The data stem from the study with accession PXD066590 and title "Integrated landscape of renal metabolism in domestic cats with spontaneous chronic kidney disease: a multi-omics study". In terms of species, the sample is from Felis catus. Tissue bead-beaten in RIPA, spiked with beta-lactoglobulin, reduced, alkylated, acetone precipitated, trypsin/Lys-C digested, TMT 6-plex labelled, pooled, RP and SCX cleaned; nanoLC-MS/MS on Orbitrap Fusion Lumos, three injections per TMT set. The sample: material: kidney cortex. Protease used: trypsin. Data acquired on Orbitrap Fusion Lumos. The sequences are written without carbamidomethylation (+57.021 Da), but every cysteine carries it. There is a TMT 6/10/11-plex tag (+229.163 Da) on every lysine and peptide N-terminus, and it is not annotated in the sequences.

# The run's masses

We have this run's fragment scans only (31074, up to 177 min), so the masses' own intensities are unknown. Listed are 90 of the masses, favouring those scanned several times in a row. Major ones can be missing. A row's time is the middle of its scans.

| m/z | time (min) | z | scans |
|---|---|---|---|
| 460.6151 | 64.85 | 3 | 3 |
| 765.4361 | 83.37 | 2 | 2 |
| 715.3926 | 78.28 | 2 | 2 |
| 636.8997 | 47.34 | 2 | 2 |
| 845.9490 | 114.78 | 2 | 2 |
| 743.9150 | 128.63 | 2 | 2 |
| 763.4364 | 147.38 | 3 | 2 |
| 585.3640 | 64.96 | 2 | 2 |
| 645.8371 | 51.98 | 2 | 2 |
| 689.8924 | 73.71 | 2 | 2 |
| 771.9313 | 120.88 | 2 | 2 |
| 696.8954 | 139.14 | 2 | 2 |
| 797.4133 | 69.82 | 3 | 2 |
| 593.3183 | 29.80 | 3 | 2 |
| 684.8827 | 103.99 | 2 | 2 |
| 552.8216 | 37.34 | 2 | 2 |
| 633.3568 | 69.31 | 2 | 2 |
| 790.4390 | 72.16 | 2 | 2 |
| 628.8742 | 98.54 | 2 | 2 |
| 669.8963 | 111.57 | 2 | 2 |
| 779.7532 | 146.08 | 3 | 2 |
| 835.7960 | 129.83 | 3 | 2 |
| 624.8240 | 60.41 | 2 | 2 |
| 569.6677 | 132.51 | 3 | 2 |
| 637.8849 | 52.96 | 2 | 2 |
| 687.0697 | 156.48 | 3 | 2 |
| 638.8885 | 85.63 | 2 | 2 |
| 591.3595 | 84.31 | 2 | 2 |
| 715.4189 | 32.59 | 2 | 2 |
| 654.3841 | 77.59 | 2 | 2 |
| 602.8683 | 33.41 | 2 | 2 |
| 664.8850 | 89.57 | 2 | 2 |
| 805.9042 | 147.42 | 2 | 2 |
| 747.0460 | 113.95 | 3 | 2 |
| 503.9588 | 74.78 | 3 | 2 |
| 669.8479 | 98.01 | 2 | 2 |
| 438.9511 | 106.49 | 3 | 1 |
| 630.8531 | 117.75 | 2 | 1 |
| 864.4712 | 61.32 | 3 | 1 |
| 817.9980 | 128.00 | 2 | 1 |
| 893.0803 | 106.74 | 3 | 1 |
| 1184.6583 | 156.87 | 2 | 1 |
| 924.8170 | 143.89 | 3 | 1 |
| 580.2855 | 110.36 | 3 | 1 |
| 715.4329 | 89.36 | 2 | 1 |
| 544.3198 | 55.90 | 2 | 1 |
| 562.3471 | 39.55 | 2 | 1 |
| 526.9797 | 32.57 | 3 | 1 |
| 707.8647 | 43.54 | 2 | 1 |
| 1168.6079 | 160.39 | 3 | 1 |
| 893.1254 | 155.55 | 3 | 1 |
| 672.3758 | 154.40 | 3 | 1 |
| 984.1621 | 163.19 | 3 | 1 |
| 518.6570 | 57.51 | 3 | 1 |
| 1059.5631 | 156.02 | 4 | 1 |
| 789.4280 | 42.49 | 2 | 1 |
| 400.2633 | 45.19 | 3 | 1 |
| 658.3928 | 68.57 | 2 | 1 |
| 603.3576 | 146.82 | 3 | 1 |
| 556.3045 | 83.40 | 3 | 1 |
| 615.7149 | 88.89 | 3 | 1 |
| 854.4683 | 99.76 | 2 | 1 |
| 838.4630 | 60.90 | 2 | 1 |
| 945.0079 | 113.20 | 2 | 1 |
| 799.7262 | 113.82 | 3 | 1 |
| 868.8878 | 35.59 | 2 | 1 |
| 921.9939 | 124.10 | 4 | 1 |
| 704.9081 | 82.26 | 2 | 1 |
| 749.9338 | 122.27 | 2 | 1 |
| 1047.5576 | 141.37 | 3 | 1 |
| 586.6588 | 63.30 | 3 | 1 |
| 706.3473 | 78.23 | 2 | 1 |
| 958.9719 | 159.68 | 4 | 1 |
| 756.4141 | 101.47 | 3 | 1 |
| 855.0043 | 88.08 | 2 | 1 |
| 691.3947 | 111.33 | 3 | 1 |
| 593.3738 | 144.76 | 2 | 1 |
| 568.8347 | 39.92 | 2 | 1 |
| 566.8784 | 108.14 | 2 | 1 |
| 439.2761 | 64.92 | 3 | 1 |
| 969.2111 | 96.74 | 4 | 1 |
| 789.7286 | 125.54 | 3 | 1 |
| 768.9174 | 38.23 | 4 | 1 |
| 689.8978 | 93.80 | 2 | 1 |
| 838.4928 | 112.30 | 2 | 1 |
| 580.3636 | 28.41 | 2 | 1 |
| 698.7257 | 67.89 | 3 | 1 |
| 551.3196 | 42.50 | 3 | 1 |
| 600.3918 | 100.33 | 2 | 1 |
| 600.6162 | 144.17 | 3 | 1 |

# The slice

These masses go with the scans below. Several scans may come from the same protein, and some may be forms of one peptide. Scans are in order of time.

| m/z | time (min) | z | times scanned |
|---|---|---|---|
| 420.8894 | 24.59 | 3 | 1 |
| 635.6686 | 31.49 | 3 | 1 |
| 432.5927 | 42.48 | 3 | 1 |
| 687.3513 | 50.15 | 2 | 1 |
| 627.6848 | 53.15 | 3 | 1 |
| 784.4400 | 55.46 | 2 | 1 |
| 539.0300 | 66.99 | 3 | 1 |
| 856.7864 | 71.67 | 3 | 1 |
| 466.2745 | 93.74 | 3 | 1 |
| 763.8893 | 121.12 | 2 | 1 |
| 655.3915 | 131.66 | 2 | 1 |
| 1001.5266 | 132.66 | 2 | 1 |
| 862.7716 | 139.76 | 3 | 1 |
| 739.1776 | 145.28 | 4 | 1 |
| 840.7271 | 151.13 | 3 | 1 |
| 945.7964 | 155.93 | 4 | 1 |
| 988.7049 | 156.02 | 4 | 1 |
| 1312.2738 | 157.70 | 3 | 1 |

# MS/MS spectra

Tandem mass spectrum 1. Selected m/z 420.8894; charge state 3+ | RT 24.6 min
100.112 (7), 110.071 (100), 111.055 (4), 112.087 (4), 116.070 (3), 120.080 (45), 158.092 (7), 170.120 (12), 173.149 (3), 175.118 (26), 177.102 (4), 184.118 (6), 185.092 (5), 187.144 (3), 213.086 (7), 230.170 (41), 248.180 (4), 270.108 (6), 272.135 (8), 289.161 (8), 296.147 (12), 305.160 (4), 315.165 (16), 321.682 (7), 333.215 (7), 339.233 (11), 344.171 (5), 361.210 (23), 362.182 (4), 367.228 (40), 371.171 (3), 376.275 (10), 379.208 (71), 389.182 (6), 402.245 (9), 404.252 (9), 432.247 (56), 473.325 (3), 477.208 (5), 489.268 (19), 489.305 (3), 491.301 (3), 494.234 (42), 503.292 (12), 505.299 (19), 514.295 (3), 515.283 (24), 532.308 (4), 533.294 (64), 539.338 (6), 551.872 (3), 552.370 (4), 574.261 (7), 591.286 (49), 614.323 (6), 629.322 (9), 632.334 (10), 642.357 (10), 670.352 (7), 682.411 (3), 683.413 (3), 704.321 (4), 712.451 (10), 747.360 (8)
Best hit: HFDETINR
Chance of being right: 0.99
From: Dolichyl-diphosphooligosaccharide--protein glycosyltransferase subunit 1 (RPN1, A0ABI7X082)
Identified fragments:
110.071	immonium H
112.087	immonium R-NH3
120.080	immonium F
158.092	y1-NH3
175.118	y1
184.118	b1²⁺
230.170	intact tag
272.135	y2-NH3
289.161	y2
315.165	b3²⁺
339.233	a1
367.228	b1
402.245	y3
503.292	y4
514.295	b2
614.323	y5-H2O
629.322	b3
632.334	y5
747.360	y6

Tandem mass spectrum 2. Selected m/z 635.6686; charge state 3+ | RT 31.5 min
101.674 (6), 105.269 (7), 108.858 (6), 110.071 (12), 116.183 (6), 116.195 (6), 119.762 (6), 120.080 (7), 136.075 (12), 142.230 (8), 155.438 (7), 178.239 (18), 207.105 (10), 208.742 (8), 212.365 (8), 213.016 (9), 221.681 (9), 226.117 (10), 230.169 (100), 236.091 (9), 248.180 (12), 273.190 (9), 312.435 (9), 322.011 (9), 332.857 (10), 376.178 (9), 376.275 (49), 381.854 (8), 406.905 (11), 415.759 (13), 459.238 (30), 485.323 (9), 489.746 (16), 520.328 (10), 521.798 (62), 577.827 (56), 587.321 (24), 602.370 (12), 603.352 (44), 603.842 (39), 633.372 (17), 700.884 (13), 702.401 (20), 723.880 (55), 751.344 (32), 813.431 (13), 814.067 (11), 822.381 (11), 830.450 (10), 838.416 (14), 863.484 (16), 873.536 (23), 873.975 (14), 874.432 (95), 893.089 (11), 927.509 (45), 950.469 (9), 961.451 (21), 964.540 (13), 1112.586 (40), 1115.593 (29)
Best hit: NDYEARPQYYK
Chance of being right: 0.99
From: Diaphanous related formin 1 (DIAPH1, A0ABI8AE15)
Identified fragments:
136.075	immonium Y
230.169	intact tag
376.275	y1
459.238	b2
489.746	b6²⁺
577.827	y7²⁺
702.401	y3
723.880	y9²⁺
751.344	b4
813.431	y4-NH3
822.381	b5
927.509	y5
961.451	b6-NH3

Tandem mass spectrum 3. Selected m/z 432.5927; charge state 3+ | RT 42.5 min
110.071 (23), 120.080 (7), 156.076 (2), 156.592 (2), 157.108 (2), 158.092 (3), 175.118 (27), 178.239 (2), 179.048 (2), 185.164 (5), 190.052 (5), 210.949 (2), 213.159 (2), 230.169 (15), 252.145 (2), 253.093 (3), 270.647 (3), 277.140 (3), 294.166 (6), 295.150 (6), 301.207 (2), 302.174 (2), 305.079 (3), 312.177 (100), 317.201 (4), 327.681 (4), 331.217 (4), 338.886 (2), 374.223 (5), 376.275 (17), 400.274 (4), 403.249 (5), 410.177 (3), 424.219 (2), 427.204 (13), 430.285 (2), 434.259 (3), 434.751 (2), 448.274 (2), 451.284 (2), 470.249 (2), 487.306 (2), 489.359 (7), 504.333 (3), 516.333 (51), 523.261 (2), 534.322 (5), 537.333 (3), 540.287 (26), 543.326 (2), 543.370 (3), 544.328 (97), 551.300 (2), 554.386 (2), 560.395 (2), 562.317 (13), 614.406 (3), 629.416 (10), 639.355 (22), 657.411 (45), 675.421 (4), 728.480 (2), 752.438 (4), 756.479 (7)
Best hit: SGGLLVIDHR
Chance of being right: 0.99
From: Glycine N-methyltransferase (GNMT, A0ABI8AG15)
Identified fragments:
110.071	immonium H
156.592	y2²⁺
157.108	y1-H2O
158.092	y1-NH3
175.118	y1
185.164	int(LV-CO)
213.159	int(LV)
230.169	intact tag
253.093	int(DH)
270.647	y4²⁺
294.166	y2-H2O
295.150	y2-NH3
312.177	y2
317.201	b1
374.223	b2
403.249	a3
410.177	y3-NH3
427.204	y3
516.333	a4
523.261	y4-NH3
540.287	y4
544.328	b4
629.416	a5
639.355	y5
657.411	b5
728.480	a6
752.438	y6
756.479	b6

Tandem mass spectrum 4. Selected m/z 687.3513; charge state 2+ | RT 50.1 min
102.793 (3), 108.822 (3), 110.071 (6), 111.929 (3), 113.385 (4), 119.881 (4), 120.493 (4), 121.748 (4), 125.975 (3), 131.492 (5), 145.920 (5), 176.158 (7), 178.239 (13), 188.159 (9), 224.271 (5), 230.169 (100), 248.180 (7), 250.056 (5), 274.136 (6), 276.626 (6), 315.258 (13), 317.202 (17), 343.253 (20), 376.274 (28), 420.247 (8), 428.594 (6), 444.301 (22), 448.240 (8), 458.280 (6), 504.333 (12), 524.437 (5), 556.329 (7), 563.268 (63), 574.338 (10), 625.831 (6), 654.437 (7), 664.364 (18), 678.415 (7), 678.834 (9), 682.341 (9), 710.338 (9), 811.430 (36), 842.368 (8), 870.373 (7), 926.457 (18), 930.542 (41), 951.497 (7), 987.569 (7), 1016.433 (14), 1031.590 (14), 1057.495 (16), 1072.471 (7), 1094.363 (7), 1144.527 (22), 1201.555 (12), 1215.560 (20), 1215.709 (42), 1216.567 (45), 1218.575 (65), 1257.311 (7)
Best hit: SMDFCQK
Chance of being right: 0.99
From: Cadherin-1 (CDH1, A0ABI7W4I5)
Identified fragments:
230.169	intact tag
317.202	b1
376.274	y1
420.247	a2
448.240	b2
504.333	y2
563.268	b3
664.364	y3
678.834	precursor-NH3²⁺
682.341	a4
710.338	b4
811.430	y4
842.368	a5
870.373	b5
926.457	y5
1057.495	y6

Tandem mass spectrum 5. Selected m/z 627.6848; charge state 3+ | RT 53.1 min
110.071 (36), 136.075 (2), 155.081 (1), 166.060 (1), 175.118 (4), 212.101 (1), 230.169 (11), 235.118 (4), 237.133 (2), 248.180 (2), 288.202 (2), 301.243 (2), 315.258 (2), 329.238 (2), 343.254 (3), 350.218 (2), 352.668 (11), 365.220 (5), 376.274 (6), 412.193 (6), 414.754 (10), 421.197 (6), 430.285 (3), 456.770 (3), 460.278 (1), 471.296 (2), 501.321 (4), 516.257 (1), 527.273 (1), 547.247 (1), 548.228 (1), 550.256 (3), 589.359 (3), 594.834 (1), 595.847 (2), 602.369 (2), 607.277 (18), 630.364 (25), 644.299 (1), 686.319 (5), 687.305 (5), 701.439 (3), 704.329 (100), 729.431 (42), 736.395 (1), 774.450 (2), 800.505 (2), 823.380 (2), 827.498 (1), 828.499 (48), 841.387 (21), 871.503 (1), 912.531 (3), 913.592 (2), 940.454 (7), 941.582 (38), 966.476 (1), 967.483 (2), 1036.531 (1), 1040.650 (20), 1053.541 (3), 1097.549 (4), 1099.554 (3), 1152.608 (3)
Best hit: VTAEVVLVHPGGGSSSR
Chance of being right: 0.99
From: Dolichyl-diphosphooligosaccharide--protein glycosyltransferase subunit 1 (RPN1, A0ABI7X082)
Identified fragments:
110.071	immonium H
155.081	int(PG)
175.118	y1
212.101	int(PGG)
230.169	intact tag
235.118	int(HP)
237.133	int(VH)
301.243	a1
329.238	b1
350.218	int(LVH)
352.668	y8²⁺
412.193	y9-H2O²⁺
421.197	y9²⁺
430.285	b2
501.321	b3
527.273	y11²⁺
550.256	y6
589.359	b9²⁺
602.369	a4
607.277	y7
630.364	b4
686.319	y8-H2O
687.305	y8-NH3
701.439	a5
704.329	y8
729.431	b5
800.505	a6
823.380	y9-H2O
828.499	b6
841.387	y9
913.592	a7
940.454	y10
941.582	b7
1040.650	b8
1053.541	y11
1152.608	y12

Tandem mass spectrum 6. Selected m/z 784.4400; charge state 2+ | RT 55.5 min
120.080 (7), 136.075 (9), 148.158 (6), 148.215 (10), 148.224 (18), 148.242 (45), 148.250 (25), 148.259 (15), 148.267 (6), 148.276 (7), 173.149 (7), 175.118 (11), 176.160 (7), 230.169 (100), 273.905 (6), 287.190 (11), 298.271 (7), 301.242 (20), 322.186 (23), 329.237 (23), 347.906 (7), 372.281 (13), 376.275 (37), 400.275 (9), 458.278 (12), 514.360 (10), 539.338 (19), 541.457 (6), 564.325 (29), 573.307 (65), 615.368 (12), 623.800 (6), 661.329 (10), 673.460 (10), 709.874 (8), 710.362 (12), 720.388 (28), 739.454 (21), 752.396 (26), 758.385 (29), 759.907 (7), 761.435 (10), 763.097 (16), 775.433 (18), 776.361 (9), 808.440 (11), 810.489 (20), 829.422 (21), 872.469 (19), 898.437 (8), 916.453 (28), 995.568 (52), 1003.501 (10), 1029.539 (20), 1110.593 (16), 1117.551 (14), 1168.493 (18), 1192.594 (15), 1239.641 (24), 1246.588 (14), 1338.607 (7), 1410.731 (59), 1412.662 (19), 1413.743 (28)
Best hit: VEN(+0.98)GQASLYK
Chance of being right: 0.99
From: Dimethylaniline monooxygenase [N-oxide-forming] (FMO1, A0ABI7WAA9)
Identified fragments:
136.075	immonium Y
230.169	intact tag
301.242	a1
329.237	b1
376.275	y1
458.278	b2
539.338	y2
573.307	b3
739.454	y4
758.385	b5
775.433	precursor-H2O²⁺
810.489	y5
829.422	b6
898.437	b7-H2O
916.453	b7
995.568	y7
1029.539	b8
1110.593	y8
1192.594	b9
1239.641	y9

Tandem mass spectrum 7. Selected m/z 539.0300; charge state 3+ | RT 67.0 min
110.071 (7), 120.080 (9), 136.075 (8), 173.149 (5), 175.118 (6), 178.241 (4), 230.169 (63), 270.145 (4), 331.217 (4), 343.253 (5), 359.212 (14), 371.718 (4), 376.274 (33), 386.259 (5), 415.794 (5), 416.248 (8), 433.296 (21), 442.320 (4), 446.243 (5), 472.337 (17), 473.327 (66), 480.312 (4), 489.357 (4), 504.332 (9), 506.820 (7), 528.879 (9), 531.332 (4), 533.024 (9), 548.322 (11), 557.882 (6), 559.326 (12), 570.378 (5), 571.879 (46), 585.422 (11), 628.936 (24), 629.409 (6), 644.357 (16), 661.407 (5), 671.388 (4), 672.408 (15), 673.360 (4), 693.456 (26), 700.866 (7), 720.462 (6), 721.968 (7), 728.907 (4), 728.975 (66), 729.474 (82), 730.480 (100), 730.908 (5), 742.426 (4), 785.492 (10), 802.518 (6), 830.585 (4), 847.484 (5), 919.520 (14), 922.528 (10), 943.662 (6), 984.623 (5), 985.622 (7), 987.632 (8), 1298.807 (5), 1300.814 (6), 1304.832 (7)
Best hit: ESLILKPK
Chance of being right: 0.99
From: Cadherin-1 (CDH1, A0ABI7W4I5)
Identified fragments:
230.169	intact tag
331.217	a1
359.212	b1
376.274	y1
415.794	y3²⁺
446.243	b2
472.337	y4²⁺
473.327	y2
528.879	y5²⁺
531.332	a3
533.024	precursor-H2O³⁺
559.326	b3
571.879	b6²⁺
585.422	y6²⁺
628.936	y7²⁺
672.408	b4
785.492	b5
830.585	y3
943.662	y4

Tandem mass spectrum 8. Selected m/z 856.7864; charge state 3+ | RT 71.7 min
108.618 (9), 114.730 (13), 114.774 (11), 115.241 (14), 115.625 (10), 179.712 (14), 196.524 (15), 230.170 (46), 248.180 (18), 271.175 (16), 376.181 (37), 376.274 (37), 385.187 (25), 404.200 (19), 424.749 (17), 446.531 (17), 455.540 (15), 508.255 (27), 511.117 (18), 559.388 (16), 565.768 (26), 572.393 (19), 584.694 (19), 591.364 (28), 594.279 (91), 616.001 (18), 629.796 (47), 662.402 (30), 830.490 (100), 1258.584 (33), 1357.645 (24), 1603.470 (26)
Best hit: EGDHTFVDGAVPVGQPAAGSAK
Chance of being right: 0.90
From: Homeobox domain-containing protein (ZHX3, A0ABI7Z7G0)
Identified fragments:
230.170	intact tag
376.181	b5-H2O²⁺
376.274	y1
385.187	b5²⁺
508.255	b7²⁺
565.768	b8²⁺
591.364	y4
594.279	b9²⁺
629.796	b10²⁺
662.402	y5
830.490	y7
1258.584	b10
1357.645	b11

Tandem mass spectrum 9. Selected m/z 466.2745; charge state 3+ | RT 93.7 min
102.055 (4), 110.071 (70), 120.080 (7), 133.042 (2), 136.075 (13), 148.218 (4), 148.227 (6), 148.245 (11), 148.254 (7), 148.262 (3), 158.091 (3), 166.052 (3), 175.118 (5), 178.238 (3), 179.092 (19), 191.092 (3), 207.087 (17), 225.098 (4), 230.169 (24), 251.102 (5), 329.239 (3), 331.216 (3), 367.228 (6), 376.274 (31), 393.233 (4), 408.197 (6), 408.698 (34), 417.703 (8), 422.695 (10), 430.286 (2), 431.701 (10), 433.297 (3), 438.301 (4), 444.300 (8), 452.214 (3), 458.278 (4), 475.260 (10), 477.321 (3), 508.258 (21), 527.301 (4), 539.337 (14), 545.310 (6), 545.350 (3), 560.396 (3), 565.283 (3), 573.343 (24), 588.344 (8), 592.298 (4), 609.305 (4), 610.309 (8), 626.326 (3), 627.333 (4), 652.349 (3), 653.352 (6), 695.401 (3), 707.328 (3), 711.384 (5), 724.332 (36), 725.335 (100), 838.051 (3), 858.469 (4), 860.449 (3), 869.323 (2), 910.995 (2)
Best hit: TLELGDYK
Chance of being right: 0.98
From: Cadherin-1 (CDH1, A0ABI7W4I5)
Identified fragments:
102.055	immonium E
136.075	immonium Y
230.169	intact tag
331.216	b1
376.274	y1
444.300	b2
539.337	y2
545.350	a3
573.343	b3
711.384	y4
858.469	b6

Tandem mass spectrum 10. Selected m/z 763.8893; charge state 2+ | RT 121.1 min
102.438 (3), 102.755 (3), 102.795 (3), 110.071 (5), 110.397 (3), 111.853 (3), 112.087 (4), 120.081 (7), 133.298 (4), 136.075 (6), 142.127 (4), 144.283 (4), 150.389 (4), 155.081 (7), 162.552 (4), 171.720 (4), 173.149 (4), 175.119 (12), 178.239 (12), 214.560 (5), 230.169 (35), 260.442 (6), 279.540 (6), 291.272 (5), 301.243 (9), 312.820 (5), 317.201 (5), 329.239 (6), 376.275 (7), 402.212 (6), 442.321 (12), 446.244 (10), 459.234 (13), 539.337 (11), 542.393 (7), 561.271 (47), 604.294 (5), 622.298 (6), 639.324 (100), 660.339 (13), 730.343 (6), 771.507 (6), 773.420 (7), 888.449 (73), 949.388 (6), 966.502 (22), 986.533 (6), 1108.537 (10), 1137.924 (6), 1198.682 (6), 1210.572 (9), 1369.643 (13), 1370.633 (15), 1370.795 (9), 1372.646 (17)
Best hit: SEDVLDYGPFR
Chance of being right: 0.99
From: Dolichyl-diphosphooligosaccharide--protein glycosyltransferase subunit 1 (RPN1, A0ABI7X082)
Identified fragments:
112.087	immonium R-NH3
120.081	immonium F
136.075	immonium Y
155.081	int(GP)
175.119	y1
230.169	intact tag
317.201	b1
402.212	y3-NH3
446.244	b2
459.234	y4-NH3
561.271	b3
622.298	y5-NH3
639.324	y5
660.339	b4
773.420	b5
888.449	b6
966.502	y8
1108.537	b8
1210.572	y10

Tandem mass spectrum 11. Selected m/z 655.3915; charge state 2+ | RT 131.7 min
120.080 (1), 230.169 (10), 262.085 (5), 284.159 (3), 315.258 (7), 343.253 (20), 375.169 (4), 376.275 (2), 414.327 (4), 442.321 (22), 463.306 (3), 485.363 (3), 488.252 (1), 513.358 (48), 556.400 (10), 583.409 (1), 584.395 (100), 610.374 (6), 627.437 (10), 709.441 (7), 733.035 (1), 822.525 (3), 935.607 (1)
Best hit: none found

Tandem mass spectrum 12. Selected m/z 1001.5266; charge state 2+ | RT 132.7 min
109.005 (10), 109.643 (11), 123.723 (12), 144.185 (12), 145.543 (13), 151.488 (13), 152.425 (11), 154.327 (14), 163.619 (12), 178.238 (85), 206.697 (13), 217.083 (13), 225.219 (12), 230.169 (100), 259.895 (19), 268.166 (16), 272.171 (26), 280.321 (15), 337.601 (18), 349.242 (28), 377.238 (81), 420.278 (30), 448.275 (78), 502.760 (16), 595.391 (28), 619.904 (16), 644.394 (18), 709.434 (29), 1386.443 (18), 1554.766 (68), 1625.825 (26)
Best hit: FAPVCSICENPIIPR
Chance of being right: 0.90
From: Filamin binding LIM protein 1 (FBLIM1, A0ABI8ANN9)
Identified fragments:
230.169	intact tag
268.166	int(APV)
272.171	y2
349.242	a1
377.238	b1
420.278	a2
448.275	b2
595.391	y5
644.394	b4
709.434	y6
1554.766	y13

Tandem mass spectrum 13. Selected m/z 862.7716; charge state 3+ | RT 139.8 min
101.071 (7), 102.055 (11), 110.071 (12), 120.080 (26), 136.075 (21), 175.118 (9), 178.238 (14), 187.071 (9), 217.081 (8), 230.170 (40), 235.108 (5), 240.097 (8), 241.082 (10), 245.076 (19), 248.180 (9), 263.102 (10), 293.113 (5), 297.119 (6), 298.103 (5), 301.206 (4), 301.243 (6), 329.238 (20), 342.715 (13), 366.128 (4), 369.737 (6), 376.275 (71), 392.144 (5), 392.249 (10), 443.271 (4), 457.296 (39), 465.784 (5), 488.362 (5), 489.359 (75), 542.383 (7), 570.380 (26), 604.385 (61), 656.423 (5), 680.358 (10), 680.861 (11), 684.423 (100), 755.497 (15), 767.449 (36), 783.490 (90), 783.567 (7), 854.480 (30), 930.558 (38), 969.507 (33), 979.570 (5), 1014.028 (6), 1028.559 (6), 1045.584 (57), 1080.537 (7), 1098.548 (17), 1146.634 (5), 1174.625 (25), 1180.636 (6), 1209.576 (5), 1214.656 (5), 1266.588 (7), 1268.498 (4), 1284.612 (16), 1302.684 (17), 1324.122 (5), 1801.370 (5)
Best hit: VQLNVFDEQGEEDSYDLK
Chance of being right: 0.99
From: Diaphanous related formin 1 (DIAPH1, A0ABI8AE15)
Identified fragments:
101.071	immonium Q
102.055	immonium E
120.080	immonium F
136.075	immonium Y
187.071	int(GE)
217.081	int(DE-CO)
230.170	intact tag
235.108	int(FD-CO)
245.076	int(DE)
263.102	int(FD)
301.243	a1
329.238	b1
366.128	int(DSY)
376.275	y1
392.144	int(FDE)
457.296	b2
489.359	y2
542.383	a3
570.380	b3
604.385	y3
656.423	a4
684.423	b4
755.497	a5
767.449	y4
783.490	b5
854.480	y5
930.558	b6
969.507	y6
1028.559	b7-NH3
1045.584	b7
1080.537	y7-H2O
1098.548	y7
1146.634	a8
1174.625	b8
1209.576	y8-H2O
1284.612	y9
1302.684	b9

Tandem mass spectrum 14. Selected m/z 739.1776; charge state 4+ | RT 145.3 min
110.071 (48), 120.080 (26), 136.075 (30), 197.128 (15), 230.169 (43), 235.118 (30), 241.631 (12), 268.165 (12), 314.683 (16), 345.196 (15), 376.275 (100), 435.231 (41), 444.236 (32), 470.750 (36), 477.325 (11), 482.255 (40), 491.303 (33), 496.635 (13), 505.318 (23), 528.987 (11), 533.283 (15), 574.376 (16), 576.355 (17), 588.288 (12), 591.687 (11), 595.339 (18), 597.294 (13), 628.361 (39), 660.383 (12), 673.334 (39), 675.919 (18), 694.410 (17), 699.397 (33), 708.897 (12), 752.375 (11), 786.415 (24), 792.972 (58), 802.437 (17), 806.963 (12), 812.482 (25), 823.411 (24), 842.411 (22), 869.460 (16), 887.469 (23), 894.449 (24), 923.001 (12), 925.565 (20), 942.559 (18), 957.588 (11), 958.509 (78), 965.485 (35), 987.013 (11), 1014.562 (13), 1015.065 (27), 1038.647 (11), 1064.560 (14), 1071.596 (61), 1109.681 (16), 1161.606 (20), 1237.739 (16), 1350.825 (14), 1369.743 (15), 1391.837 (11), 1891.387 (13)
Best hit: EGQELTALLNAPHIQALLLAHDK
Chance of being right: 0.99
From: Protein PALS1 (PALS1, A0ABI8AA53)
Identified fragments:
110.071	immonium H
230.169	intact tag
235.118	int(PH)
314.683	y3²⁺
376.275	y1
491.303	y2
496.635	y11³⁺
528.987	y12³⁺
628.361	y3
660.383	int(PHIQAL)
673.334	b4
675.919	y10²⁺
699.397	y4
786.415	b5
792.972	y12²⁺
802.437	b13²⁺
812.482	y5
869.460	b6-H2O
887.469	b6
923.001	b15²⁺
925.565	y6
958.509	b7
1015.065	b17²⁺
1038.647	y7
1071.596	b8
1109.681	y8
1237.739	y9
1350.825	y10
1369.743	b11

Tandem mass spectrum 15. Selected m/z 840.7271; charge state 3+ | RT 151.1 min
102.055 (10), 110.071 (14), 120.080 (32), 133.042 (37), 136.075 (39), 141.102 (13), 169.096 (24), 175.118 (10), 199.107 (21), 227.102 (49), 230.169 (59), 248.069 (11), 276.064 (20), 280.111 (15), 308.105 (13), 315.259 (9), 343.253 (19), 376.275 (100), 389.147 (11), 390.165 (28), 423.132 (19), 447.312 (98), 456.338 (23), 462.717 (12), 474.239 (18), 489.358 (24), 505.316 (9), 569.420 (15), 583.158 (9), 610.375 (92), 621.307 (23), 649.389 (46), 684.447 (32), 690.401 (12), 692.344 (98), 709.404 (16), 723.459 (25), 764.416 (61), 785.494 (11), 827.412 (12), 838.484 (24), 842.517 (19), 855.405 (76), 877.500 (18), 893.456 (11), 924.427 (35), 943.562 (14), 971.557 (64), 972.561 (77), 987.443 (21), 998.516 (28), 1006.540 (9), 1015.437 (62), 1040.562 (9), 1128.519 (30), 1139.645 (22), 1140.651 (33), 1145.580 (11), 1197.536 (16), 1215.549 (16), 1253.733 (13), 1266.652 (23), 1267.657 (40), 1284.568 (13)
Best hit: DEFAYCLSCFCDLYAK
Chance of being right: 0.99
From: LIM zinc-binding domain-containing protein (FHL2, A0ABI7W450)
Identified fragments:
102.055	immonium E
120.080	immonium F
133.042	immonium C(cam)
136.075	immonium Y
230.169	intact tag
248.069	int(SC)
276.064	int(CD)
280.111	int(CF-CO)
308.105	int(CF)
376.275	y1
389.147	int(CDL)
423.132	int(FCD)
447.312	y2
474.239	b2
610.375	y3
621.307	b3
692.344	b4
723.459	y4
827.412	a5
838.484	y5
855.405	b5
987.443	a6
998.516	y6
1015.437	b6
1128.519	b7
1145.580	y7
1197.536	b8-H2O
1215.549	b8

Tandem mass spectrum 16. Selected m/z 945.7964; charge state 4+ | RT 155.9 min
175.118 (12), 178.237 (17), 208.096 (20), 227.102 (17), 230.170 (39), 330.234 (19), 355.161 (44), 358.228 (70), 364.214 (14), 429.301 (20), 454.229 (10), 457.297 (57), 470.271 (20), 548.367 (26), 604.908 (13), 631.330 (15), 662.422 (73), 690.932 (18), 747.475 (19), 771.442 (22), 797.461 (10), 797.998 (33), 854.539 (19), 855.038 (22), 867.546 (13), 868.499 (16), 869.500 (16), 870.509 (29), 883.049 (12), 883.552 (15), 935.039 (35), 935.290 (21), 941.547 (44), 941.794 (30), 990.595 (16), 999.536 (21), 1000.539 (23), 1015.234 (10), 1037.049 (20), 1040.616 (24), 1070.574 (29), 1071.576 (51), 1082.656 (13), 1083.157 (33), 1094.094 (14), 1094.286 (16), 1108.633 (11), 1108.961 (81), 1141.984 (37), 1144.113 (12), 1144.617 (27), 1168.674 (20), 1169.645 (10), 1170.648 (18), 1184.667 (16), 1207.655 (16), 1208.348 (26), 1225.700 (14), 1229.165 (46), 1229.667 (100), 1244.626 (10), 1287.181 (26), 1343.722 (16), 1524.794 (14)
Best hit: QVPALKIDGITIGQSLAIIEYLEETRPTPR
Chance of being right: 0.99
From: maleylacetoacetate isomerase (GSTZ1, A0ABI7ZNH4)
Identified fragments:
175.118	y1
230.170	intact tag
330.234	a1
358.228	b1
364.214	y6²⁺
429.301	a2
457.297	b2
470.271	y4
548.367	b6²⁺
604.908	b7²⁺
631.330	y10²⁺
662.422	b8²⁺
690.932	b9²⁺
747.475	b10²⁺
797.998	b11²⁺
854.539	b12²⁺
855.038	b12²⁺+i
867.546	int(PALKID)
883.049	b13²⁺
883.552	b13²⁺+i
941.547	precursor-NH3⁴⁺
941.794	precursor-NH3⁴⁺+i
990.595	b15²⁺
999.536	y17-H2O²⁺
1037.049	y18²⁺
1082.656	b17²⁺
1083.157	b17²⁺+i
1108.633	y28³⁺
1144.113	y20²⁺
1144.617	y20²⁺+i
1229.165	y22²⁺
1229.667	y22²⁺+i
1244.626	y10-NH3

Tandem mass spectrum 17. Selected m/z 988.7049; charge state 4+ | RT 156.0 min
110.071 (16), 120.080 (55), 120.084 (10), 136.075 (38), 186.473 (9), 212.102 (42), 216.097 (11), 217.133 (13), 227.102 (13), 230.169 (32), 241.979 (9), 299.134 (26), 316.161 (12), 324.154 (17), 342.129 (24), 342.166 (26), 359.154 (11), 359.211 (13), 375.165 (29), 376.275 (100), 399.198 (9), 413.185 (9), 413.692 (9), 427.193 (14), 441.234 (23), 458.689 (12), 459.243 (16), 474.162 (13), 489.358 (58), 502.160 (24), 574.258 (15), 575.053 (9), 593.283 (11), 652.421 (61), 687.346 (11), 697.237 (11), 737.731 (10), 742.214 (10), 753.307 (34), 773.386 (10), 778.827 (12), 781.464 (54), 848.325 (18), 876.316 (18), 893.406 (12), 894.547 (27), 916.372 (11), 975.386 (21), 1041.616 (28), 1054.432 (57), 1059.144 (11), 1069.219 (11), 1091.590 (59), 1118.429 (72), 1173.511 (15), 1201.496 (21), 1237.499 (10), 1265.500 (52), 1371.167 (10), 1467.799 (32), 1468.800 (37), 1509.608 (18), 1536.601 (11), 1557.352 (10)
Best hit: EM(+15.99)SCYSDFPFPEDCPNYVPNSQFLEYLK picked at isotope +1
Chance of being right: 0.95
From: Dimethylaniline monooxygenase [N-oxide-forming] (FMO1, A0ABI7WAA9)
Identified fragments:
120.080	immonium F
136.075	immonium Y
212.102	int(PN)
216.097	int(SQ)
227.102	int(PE)
230.169	intact tag
299.134	int(PNS)
342.129	int(PED)
359.211	b1
375.165	int(PNY)
376.275	y1
427.193	int(PNSQ)
489.358	y2
502.160	int(PEDC)
574.258	int(PNSQF)
593.283	b3
652.421	y3
687.346	int(PNSQFL)
753.307	b4
781.464	y4
894.547	y5
916.372	b5
1041.616	y6
1054.432	b7-CH4SO
1118.429	b7
1201.496	b8-CH4SO
1237.499	a8
1265.500	b8
1467.799	y10
1468.800	y10+i
1509.608	b10

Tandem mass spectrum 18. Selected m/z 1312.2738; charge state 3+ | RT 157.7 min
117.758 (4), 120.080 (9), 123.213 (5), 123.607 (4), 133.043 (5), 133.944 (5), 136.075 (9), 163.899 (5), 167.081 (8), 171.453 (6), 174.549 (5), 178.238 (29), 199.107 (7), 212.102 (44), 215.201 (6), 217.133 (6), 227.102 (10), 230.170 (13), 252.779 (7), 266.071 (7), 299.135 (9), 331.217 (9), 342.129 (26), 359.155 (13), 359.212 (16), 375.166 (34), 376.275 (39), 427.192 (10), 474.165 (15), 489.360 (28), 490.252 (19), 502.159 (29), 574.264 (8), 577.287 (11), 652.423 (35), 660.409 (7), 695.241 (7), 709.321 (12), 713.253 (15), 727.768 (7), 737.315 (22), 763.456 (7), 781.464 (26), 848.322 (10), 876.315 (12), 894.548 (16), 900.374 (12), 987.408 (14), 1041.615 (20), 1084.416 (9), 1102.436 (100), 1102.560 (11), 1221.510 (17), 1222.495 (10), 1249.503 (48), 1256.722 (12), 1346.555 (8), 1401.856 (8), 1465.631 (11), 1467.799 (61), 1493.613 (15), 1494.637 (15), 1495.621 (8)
Best hit: EMSCYSDFPFPEDCPNYVPNSQFLEYLK
Chance of being right: 0.99
From: Dimethylaniline monooxygenase [N-oxide-forming] (FMO1, A0ABI7WAA9)
Identified fragments:
120.080	immonium F
133.043	immonium C(cam)
136.075	immonium Y
199.107	int(PE-CO)
212.102	int(PN)
227.102	int(PE)
230.170	intact tag
299.135	int(PNS)
331.217	a1
342.129	int(PED)
359.212	b1
375.166	int(PNY)
376.275	y1
427.192	int(PNSQ)
489.360	y2
490.252	b2
502.159	int(PEDC)
574.264	int(PNSQF)
577.287	b3
652.423	y3
709.321	a4
713.253	int(PEDCPN)
737.315	b4
763.456	y4-H2O
781.464	y4
894.548	y5
900.374	b5
987.408	b6
1041.615	y6
1084.416	b7-H2O
1102.436	b7
1221.510	a8
1249.503	b8
1346.555	b9
1465.631	a10
1467.799	y10
1493.613	b10

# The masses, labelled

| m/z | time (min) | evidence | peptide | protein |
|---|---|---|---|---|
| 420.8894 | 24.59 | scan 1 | HFDETINR | RPN1 |
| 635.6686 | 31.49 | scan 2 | NDYEARPQYYK | DIAPH1 |
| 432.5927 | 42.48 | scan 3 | SGGLLVIDHR | GNMT |
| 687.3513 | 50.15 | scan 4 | SMDFCQK | CDH1 |
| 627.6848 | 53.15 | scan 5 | VTAEVVLVHPGGGSSSR | RPN1 |
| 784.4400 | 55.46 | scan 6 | VEN(+0.98)GQASLYK | FMO1 |
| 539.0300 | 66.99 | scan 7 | ESLILKPK | CDH1 |
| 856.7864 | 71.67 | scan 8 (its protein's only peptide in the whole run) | EGDHTFVDGAVPVGQPAAGSAK | ZHX3 (rests on one peptide) |
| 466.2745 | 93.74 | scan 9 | TLELGDYK | CDH1 |
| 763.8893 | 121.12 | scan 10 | SEDVLDYGPFR | RPN1 |
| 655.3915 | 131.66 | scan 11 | unlabelled | - |
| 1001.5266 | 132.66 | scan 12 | FAPVCSICENPIIPR | FBLIM1 |
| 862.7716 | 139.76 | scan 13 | VQLNVFDEQGEEDSYDLK | DIAPH1 |
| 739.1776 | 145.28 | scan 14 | EGQELTALLNAPHIQALLLAHDK | PALS1 |
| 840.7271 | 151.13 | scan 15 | DEFAYCLSCFCDLYAK | FHL2 |
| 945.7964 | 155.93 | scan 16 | QVPALKIDGITIGQSLAIIEYLEETRPTPR | GSTZ1 |
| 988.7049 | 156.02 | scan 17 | EM(+15.99)SCYSDFPFPEDCPNYVPNSQFLEYLK picked at isotope +1 | FMO1 |
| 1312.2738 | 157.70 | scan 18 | EMSCYSDFPFPEDCPNYVPNSQFLEYLK | FMO1 |

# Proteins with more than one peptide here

- Scans 1, 5 and 10: 3 peptides of Dolichyl-diphosphooligosaccharide--protein glycosyltransferase subunit 1 (RPN1, A0ABI7X082). These scans cover residues 49-65, 194-204 and 495-502 of its 607 residues.
- Scans 2 and 13: 2 peptides of Diaphanous related formin 1 (DIAPH1, A0ABI8AE15). These scans cover residues 360-377 and 422-432 of its 1290 residues.
- Scans 4, 7 and 9: 3 peptides of Cadherin-1 (CDH1, A0ABI7W4I5). These scans cover residues 576-582, 625-632 and 634-641 of its 860 residues.
- Scans 6, 17 and 18: 2 peptides of Dimethylaniline monooxygenase [N-oxide-forming] (FMO1, A0ABI7WAA9). These scans cover residues 65-92 and 345-354 of its 532 residues.